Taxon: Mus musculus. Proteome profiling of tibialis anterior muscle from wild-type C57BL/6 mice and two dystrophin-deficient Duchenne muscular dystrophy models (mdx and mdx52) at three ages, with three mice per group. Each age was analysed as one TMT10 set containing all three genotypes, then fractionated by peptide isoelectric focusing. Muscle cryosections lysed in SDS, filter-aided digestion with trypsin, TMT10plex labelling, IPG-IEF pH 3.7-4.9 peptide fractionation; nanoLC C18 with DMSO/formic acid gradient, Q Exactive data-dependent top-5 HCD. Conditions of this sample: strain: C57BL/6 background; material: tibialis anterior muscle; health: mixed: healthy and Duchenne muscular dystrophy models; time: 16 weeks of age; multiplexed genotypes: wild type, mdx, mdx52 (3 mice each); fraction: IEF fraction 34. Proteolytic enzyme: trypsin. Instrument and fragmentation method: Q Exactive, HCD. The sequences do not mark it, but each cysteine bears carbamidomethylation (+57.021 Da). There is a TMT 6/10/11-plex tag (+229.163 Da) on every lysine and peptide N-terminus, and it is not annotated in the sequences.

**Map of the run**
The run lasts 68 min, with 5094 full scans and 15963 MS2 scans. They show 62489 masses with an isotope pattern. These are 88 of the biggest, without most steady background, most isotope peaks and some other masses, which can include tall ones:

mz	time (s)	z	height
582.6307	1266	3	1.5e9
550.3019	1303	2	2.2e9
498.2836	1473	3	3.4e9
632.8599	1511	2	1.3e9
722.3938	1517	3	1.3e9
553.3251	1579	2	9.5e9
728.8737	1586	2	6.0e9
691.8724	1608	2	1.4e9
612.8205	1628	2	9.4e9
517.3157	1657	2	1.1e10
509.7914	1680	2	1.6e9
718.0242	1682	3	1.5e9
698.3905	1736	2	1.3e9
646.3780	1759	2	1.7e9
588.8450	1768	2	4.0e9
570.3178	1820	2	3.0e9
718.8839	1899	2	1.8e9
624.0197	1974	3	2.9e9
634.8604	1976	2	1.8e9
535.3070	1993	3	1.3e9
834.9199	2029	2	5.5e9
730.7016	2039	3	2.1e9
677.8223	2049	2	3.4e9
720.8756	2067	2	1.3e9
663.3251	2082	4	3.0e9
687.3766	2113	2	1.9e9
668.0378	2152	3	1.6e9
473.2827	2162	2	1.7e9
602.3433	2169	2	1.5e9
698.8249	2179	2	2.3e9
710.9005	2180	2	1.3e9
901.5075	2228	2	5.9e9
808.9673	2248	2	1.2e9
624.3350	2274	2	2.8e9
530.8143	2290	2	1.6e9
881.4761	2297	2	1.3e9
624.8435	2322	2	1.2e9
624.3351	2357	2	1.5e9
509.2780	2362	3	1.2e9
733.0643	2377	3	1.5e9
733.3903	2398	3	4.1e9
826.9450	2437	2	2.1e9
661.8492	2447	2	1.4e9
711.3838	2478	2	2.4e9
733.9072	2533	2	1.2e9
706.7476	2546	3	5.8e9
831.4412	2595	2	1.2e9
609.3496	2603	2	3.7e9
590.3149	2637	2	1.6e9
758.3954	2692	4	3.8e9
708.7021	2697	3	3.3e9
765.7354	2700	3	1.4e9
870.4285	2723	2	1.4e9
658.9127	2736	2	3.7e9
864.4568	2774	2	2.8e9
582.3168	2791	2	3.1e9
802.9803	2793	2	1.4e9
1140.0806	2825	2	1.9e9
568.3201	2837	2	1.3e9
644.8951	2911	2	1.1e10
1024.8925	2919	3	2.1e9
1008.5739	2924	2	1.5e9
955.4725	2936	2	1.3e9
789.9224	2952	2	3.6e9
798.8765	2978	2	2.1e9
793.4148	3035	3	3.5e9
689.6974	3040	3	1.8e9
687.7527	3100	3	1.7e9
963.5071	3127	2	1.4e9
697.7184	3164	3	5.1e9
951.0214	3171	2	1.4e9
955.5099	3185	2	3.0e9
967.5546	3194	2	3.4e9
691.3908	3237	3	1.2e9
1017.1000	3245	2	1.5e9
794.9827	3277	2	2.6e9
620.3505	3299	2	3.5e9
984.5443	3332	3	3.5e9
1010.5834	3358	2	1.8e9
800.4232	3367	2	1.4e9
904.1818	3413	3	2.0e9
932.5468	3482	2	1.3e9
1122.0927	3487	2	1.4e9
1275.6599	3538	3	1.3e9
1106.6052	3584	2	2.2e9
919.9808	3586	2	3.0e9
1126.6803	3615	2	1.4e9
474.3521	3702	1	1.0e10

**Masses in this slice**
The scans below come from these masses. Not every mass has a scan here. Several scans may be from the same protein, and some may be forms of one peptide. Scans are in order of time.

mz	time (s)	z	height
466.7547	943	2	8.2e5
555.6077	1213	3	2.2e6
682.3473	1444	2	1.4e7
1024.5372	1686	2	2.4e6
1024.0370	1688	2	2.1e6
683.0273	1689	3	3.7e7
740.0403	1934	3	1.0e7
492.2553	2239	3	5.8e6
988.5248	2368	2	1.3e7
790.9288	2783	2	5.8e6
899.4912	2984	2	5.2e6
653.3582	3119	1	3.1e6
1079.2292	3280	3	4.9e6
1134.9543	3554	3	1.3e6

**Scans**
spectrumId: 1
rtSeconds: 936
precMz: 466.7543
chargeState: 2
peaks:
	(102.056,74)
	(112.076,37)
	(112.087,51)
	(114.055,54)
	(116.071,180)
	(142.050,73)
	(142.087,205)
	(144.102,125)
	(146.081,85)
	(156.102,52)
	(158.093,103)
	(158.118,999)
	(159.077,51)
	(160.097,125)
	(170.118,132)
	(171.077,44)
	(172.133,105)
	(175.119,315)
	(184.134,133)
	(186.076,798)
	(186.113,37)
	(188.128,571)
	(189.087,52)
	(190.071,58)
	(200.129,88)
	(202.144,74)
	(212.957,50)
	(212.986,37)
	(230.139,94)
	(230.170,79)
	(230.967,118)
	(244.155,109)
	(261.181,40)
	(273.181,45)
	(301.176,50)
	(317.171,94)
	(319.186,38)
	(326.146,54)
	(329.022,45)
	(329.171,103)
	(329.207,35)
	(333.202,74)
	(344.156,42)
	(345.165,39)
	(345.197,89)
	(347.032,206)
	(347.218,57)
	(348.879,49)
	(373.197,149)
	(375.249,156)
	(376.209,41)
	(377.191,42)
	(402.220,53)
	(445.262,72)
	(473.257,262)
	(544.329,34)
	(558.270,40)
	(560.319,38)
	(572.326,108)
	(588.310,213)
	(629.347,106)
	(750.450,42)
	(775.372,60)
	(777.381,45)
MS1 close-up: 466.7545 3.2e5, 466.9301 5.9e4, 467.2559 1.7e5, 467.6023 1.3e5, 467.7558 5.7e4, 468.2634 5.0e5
Likeliest peptide: DGAVGER
Confidence: confident
Also possible: n/a
Annotation: 175.119: y1, 588.310: y6, 345.197: b1, 402.220: b2, 473.257: b3, 572.326: b4, 629.347: b5, 158.093: y1-17, 344.156: y3-17, 445.262: a3, 544.329: a4, 102.056: Imm-E, 112.087: Imm-R-17, 230.170: cleaved tag

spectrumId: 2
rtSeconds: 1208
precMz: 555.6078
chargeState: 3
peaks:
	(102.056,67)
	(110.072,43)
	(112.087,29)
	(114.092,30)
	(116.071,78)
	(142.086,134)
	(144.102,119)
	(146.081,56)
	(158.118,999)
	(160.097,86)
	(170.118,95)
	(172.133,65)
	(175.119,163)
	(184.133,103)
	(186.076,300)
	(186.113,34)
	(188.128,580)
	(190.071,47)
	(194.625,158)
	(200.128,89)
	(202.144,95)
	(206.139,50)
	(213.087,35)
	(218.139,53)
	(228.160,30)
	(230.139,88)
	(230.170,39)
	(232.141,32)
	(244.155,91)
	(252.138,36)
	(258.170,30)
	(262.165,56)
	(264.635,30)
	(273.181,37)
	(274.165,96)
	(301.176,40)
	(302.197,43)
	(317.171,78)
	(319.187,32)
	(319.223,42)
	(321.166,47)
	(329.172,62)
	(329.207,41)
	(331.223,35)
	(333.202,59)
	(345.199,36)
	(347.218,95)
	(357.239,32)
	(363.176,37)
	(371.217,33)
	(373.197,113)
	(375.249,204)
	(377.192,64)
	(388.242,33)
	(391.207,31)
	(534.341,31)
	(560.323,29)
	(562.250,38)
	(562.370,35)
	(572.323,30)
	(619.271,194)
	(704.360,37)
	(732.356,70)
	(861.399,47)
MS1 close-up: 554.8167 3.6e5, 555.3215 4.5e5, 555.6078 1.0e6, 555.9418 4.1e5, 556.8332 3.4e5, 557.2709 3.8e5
Likeliest peptide: DGCGLETAAGN[+0.9840]GRR as its M+1 isotope
Confidence: likely
Also possible: n/a
Annotation: 175.119: y1, 331.223: y2, 388.242: y3, 194.625: y3(2+), 252.138: y4(2+), 345.199: b1, 562.250: b3, 619.271: b4, 732.356: b5, 861.399: b6, 371.217: y3-17, 186.113: y3-17(2+), 704.360: a5, 102.056: Imm-E, 112.087: Imm-R-17, 230.170: cleaved tag

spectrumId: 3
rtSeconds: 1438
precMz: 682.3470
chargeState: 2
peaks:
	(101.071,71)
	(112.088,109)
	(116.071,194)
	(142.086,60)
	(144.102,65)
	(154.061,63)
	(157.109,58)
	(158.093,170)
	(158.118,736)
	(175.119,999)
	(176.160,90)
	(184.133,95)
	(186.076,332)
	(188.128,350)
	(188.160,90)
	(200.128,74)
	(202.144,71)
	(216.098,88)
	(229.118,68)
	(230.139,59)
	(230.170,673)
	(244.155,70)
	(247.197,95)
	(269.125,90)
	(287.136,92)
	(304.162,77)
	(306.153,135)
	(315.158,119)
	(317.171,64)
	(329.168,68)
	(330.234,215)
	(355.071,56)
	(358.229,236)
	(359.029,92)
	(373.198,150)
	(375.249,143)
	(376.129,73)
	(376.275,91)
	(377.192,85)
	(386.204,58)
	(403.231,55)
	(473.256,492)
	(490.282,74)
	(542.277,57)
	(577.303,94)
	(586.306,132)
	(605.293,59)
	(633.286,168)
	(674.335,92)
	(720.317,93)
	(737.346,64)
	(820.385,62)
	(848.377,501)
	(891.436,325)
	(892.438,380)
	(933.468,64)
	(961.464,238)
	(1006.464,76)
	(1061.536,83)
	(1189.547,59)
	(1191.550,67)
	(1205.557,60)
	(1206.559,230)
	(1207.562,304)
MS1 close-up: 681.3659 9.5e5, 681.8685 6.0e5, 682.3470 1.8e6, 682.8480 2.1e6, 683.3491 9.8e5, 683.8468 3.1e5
Likeliest peptide: QDCSQLVER
Confidence: confident
Also possible: n/a
Annotation: 175.119: y1, 304.162: y2, 403.231: y3, 891.436: y7, 1006.464: y8, 358.229: b1, 473.256: b2, 633.286: b3, 720.317: b4, 848.377: b5, 961.464: b6, 157.109: y1-18, 158.093: y1-17, 287.136: y2-17, 386.204: y3-17, 330.234: a1, 605.293: a3, 820.385: a5, 933.468: a6, 376.129: internal CSQ, 101.071: Imm-Q, 112.088: Imm-R-17, 230.170: cleaved tag

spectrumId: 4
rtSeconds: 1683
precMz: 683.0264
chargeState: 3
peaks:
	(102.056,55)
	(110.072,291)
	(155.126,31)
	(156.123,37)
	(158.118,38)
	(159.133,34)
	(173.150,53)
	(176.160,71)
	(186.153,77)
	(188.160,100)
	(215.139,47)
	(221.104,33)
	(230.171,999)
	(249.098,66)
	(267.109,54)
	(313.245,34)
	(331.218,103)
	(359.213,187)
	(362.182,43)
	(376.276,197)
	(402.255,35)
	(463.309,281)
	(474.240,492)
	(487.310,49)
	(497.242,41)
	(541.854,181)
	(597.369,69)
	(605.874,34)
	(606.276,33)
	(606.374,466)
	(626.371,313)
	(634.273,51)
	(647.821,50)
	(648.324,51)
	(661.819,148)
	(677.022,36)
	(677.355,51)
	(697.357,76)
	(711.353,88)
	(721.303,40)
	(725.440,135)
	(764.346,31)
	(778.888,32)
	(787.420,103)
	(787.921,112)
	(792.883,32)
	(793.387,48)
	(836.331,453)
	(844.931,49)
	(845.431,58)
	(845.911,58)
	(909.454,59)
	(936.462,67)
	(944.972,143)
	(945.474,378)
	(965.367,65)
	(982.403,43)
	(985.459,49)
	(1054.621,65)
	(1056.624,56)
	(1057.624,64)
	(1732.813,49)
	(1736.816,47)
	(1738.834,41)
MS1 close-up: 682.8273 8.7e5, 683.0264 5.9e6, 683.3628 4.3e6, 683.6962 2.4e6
Likeliest peptide: EDCSDEKVYSK
Confidence: confident
Also possible: n/a
Annotation: 376.276: y1, 463.309: y2, 626.371: y3, 725.440: y4, 541.854: y5(2+), 606.374: y6(2+), 787.420: y9(2+), 844.931: y10(2+), 359.213: b1, 474.240: b2, 634.273: b3, 721.303: b4, 836.331: b5, 965.367: b6, 661.819: b7(2+), 711.353: b8(2+), 792.883: b9(2+), 597.369: y6-18(2+), 331.218: a1, 606.276: a3, 677.022: parent-18(3+), 677.355: parent-17(3+), 487.310: internal EK, 102.056: Imm-E, 230.171: cleaved tag, 787.921: y9(2+) isotope, 793.387: b9(2+) isotope, 845.431: y10(2+) isotope

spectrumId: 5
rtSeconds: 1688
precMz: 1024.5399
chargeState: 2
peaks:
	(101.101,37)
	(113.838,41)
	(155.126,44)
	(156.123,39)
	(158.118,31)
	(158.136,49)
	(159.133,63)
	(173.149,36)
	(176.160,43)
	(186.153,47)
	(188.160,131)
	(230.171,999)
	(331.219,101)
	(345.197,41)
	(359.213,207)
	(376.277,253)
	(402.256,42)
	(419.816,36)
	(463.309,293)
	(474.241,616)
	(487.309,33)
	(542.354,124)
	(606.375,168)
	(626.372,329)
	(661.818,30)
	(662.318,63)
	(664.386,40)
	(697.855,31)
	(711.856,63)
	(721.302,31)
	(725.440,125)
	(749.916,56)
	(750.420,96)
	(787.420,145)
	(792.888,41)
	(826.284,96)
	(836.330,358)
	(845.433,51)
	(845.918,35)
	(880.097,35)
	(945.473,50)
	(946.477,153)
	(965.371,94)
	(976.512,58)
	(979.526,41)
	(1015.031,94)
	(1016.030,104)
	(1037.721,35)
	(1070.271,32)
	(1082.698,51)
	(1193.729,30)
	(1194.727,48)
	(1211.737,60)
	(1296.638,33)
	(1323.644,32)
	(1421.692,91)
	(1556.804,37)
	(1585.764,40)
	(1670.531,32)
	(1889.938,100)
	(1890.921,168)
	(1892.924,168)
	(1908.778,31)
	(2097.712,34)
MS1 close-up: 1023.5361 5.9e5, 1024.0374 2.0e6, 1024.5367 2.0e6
Likeliest peptide: EDCSDEKVYSK as its M+1 isotope
Confidence: confident
Also possible: n/a
Annotation: 376.277: y1, 463.309: y2, 626.372: y3, 725.440: y4, 1082.698: y5, 1211.737: y6, 606.375: y6(2+), 787.420: y9(2+), 359.213: b1, 474.241: b2, 721.302: b4, 836.330: b5, 965.371: b6, 661.818: b7(2+), 1421.692: b8, 792.888: b9(2+), 1193.729: y6-18, 1556.804: y9-17, 331.219: a1, 1015.031: parent-18(2+), 487.309: internal EK, 230.171: cleaved tag, 662.318: b7(2+) isotope, 1194.727: y6-18 isotope

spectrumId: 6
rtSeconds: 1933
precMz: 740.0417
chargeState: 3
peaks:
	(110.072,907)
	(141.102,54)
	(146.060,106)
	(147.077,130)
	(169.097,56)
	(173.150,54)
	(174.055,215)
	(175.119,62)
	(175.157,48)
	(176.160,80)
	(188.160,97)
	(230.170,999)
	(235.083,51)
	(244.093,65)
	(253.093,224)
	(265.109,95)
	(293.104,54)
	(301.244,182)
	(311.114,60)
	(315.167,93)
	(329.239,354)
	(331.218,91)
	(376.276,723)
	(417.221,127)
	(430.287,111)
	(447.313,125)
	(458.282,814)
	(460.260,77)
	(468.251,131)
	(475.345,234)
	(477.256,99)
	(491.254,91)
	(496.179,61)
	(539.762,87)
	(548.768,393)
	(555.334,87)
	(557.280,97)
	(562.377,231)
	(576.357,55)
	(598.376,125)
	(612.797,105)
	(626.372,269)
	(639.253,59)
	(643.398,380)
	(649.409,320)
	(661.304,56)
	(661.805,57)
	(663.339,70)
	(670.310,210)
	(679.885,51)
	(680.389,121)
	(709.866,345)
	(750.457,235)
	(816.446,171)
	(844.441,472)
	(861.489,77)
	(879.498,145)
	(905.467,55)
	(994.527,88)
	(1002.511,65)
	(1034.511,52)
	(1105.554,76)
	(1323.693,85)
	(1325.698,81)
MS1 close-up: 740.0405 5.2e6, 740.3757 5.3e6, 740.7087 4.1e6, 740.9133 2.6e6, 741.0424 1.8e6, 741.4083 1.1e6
Likeliest peptide: VEPAW[+31.9898]HDQDETSSVK
Confidence: probable
Also possible: n/a
Annotation: 376.276: y1, 475.345: y2, 562.377: y3, 649.409: y4, 750.457: y5, 879.498: y6, 994.527: y7, 329.239: b1, 458.282: b2, 555.334: b3, 626.372: b4, 844.441: b5, 491.254: b6(2+), 548.768: b7(2+), 612.797: b8(2+), 670.310: b9(2+), 861.489: y6-18, 1105.554: y8-17, 539.762: b7-18(2+), 661.304: b9-18(2+), 301.244: a1, 430.287: a2, 598.376: a4, 816.446: a5, 141.102: internal PA-28, 169.097: internal PA, 244.093: internal DQ, 253.093: internal HD, 496.179: internal HDQD, 639.253: internal PAW[+31.9898]HD, 110.072: Imm-H, 230.170: cleaved tag, 661.805: b9-18(2+) isotope

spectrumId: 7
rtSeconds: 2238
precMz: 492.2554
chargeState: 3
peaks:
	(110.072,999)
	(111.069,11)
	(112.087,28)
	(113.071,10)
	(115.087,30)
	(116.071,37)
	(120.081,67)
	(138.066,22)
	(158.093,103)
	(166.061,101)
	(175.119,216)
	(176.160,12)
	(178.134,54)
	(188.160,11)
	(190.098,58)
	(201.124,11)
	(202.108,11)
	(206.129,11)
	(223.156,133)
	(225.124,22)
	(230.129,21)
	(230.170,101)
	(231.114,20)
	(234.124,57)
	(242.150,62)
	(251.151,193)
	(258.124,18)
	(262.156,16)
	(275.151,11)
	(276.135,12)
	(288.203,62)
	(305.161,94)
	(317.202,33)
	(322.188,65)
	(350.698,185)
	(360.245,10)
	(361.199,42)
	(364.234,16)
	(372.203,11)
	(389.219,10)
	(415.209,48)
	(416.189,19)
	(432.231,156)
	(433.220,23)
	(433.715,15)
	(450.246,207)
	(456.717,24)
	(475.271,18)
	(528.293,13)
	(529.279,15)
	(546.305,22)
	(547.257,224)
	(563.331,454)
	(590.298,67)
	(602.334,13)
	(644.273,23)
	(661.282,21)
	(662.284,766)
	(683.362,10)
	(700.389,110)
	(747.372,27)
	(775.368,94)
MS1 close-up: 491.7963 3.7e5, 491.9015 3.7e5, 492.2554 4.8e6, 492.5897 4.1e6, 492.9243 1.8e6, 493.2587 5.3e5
Likeliest peptide: SDDDIHLQFR
Confidence: confident
Also possible: n/a
Annotation: 175.119: y1, 322.188: y2, 450.246: y3, 563.331: y4, 700.389: y5, 350.698: y5(2+), 317.202: b1, 432.231: b2, 547.257: b3, 662.284: b4, 775.368: b5, 456.717: b6(2+), 158.093: y1-17, 305.161: y2-17, 433.220: y3-17, 546.305: y4-17, 683.362: y5-17, 644.273: b4-18, 747.372: a5, 223.156: internal IH-28, 242.150: internal LQ, 251.151: internal IH, 276.135: internal QF, 364.234: internal IHL, 389.219: internal LQF, 110.072: Imm-H, 112.087: Imm-R-17, 120.081: Imm-F, 230.170: cleaved tag

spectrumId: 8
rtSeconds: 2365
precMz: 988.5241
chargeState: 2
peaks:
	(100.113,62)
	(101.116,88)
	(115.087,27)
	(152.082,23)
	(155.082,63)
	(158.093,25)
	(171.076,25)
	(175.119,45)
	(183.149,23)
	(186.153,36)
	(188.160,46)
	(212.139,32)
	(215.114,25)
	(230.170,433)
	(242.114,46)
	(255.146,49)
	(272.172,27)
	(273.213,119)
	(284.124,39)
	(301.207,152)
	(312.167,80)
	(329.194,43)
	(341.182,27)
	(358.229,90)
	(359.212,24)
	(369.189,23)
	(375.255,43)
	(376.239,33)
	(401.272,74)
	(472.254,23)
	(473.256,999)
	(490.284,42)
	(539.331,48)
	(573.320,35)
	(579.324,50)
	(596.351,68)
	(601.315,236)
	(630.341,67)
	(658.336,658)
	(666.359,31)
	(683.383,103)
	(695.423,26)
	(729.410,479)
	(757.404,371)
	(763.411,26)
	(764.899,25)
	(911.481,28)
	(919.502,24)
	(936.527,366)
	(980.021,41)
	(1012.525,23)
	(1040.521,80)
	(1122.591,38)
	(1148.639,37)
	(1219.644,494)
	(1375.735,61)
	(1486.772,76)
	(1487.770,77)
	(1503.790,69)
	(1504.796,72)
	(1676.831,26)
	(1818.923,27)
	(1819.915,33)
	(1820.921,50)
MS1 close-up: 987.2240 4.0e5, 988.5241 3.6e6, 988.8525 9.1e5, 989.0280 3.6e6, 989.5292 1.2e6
Likeliest peptide: AGDQGVPGEP[+15.9949]GAVGPLGPR
Confidence: likely
Also possible: n/a
Annotation: 175.119: y1, 272.172: y2, 329.194: y3, 539.331: y5, 596.351: y6, 695.423: y7, 936.527: y10, 1122.591: y12, 1219.644: y13, 1375.735: y15, 1503.790: y16, 301.207: b1, 358.229: b2, 473.256: b3, 601.315: b4, 658.336: b5, 757.404: b6, 911.481: b8, 1040.521: b9, 158.093: y1-17, 255.146: y2-17, 312.167: y3-17, 579.324: y6-17, 919.502: y10-17, 1486.772: y16-17, 273.213: a1, 573.320: a4, 630.341: a5, 729.410: a6, 1012.525: a9, 155.082: internal PG, 171.076: internal P[+15.9949]G, 242.114: internal P[+15.9949]GA, 284.124: internal PGE, 341.182: internal P[+15.9949]GAV, 230.170: cleaved tag, 1487.770: y16-17 isotope, 1504.796: y16 isotope

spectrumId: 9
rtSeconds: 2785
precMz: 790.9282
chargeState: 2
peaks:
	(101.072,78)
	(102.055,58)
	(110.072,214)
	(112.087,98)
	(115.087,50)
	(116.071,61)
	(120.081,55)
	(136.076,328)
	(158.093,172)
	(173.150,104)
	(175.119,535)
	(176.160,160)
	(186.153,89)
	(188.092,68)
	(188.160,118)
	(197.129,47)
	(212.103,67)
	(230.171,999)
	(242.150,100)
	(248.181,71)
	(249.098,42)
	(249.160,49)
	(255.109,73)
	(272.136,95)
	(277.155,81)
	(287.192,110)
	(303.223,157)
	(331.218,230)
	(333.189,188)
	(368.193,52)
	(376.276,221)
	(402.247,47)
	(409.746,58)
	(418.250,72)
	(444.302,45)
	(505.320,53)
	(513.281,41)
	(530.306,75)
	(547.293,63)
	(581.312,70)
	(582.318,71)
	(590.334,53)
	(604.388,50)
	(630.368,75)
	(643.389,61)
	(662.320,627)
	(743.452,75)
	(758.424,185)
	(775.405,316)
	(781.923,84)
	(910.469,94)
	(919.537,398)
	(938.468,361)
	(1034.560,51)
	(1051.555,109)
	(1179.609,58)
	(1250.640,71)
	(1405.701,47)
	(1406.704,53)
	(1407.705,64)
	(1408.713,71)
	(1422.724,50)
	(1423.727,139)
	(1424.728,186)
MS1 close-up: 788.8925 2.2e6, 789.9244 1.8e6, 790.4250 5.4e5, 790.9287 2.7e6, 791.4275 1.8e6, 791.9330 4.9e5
Likeliest peptide: TSEDLYLQLNR
Confidence: confident
Also possible: n/a
Annotation: 175.119: y1, 402.247: y3, 530.306: y4, 643.389: y5, 919.537: y7, 1034.560: y8, 1250.640: y10, 331.218: b1, 418.250: b2, 547.293: b3, 662.320: b4, 775.405: b5, 938.468: b6, 1051.555: b7, 1179.609: b8, 158.093: y1-17, 272.136: y2-17, 513.281: y4-17, 303.223: a1, 910.469: a6, 781.923: parent-18(2+), 242.150: internal LQ, 249.160: internal LY-28, 277.155: internal LY, 101.072: Imm-Q, 102.055: Imm-E, 112.087: Imm-R-17, 136.076: Imm-Y, 230.171: cleaved tag

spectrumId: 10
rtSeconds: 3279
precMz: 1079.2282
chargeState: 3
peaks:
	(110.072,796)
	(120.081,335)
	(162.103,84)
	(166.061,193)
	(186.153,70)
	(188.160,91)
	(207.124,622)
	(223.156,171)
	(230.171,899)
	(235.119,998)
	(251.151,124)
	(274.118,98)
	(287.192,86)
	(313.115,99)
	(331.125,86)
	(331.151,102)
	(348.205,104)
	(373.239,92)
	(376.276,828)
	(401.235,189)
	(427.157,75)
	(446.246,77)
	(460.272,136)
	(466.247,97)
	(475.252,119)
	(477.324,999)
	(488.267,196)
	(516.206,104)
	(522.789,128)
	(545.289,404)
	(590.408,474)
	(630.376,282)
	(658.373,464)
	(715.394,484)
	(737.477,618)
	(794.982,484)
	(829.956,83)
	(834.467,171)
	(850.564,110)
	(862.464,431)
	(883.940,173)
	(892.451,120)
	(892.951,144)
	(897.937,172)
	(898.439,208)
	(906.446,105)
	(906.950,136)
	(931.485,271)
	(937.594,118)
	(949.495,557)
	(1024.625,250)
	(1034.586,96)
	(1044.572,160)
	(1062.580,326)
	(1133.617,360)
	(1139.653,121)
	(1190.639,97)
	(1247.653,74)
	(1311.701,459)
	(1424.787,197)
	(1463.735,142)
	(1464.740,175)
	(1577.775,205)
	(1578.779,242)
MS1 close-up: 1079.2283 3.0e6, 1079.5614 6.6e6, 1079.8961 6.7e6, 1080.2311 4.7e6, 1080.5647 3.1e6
Likeliest peptide: GNSGLGFSIAGGTDNPHIGDDSSIFITK
Confidence: confident
Also possible: n/a
Annotation: 376.276: y1, 477.324: y2, 590.408: y3, 737.477: y4, 850.564: y5, 937.594: y6, 1024.625: y7, 1139.653: y8, 1311.701: y10, 1424.787: y11, 829.956: y13(2+), 287.192: b1, 401.235: b2, 488.267: b3, 545.289: b4, 658.373: b5, 715.394: b6, 862.464: b7, 949.495: b8, 1062.580: b9, 1133.617: b10, 1190.639: b11, 1247.653: b12, 1463.735: b14, 1577.775: b15, 906.446: b17(2+), 931.485: b8-18, 1044.572: b9-18, 897.937: b17-17(2+), 373.239: a2, 460.272: a3, 630.376: a5, 834.467: a7, 1034.586: a9, 207.124: internal PH-28, 223.156: internal HI-28, 235.119: internal PH, 251.151: internal HI, 313.115: internal TDN-18, 331.125: internal TDN, 348.205: internal PHI, 110.072: Imm-H, 120.081: Imm-F, 230.171: cleaved tag, 898.439: b17-17(2+) isotope, 906.950: b17(2+) isotope, 1464.740: b14 isotope, 1578.779: b15 isotope

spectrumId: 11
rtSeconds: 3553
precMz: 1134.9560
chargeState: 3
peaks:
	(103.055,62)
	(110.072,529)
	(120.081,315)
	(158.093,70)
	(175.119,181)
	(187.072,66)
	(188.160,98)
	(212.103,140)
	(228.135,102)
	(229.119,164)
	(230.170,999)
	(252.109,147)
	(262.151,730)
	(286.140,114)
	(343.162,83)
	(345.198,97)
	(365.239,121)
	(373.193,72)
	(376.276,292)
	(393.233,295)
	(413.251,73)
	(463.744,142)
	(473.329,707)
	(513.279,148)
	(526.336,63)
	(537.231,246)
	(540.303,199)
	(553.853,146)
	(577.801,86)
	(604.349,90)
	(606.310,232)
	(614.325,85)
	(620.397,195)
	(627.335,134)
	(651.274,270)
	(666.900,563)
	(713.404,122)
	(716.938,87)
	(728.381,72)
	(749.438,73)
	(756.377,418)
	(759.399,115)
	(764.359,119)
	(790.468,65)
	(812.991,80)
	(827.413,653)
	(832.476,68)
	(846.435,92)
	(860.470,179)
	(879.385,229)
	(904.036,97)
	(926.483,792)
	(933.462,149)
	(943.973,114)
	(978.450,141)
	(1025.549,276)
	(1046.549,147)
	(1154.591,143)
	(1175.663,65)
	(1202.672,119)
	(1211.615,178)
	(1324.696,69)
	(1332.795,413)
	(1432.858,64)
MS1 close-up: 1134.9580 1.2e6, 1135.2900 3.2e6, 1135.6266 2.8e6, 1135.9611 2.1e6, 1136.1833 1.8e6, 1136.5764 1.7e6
Likeliest peptide: YFSEAVVEGLASDGGLFVPEKEFPK
Confidence: confident
Also possible: n/a
Annotation: 376.276: y1, 473.329: y2, 620.397: y3, 749.438: y4, 553.853: y5(2+), 1332.795: y7, 666.900: y7(2+), 393.233: b1, 540.303: b2, 627.335: b3, 756.377: b4, 827.413: b5, 926.483: b6, 1025.549: b7, 1154.591: b8, 1211.615: b9, 1324.696: b10, 365.239: a1, 728.381: a4, 187.072: internal EG, 228.135: internal GGL, 229.119: internal VE, 286.140: internal VEG, 343.162: internal DGGL, 713.404: internal PEKE, 860.470: internal PEKEF, 120.081: Imm-F, 230.170: cleaved tag

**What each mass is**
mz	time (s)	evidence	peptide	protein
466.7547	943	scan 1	DGAVGER	Col5a2
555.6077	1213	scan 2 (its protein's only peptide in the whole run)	DGCGLETAAGN[+0.9840]GRR as its M+1 isotope (uncertain)	Vbp1, if the peptide is right (rests on one peptide)
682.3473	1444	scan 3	QDCSQLVER	Hectd1
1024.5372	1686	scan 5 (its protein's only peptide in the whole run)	EDCSDEKVYSK as its M+1 isotope	Padi2 (rests on one peptide)
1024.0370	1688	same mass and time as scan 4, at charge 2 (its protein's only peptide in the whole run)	EDCSDEKVYSK	Padi2 (rests on one peptide)
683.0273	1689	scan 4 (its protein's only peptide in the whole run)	EDCSDEKVYSK	Padi2 (rests on one peptide)
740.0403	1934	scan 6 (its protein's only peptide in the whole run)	VEPAW[+31.9898]HDQDETSSVK	Larp1 (rests on one peptide)
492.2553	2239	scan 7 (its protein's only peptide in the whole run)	SDDDIHLQFR	Ntaq1 (rests on one peptide)
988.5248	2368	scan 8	AGDQGVPGEP[+15.9949]GAVGPLGPR (uncertain)	Col5a2, if the peptide is right
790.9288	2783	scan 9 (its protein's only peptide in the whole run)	TSEDLYLQLNR	Mospd2 (rests on one peptide)
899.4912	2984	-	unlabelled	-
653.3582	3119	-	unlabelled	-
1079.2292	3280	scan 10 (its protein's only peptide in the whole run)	GNSGLGFSIAGGTDNPHIGDDSSIFITK	Dlg1 (rests on one peptide)
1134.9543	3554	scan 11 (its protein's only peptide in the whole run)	YFSEAVVEGLASDGGLFVPEKEFPK	Thnsl1 (rests on one peptide)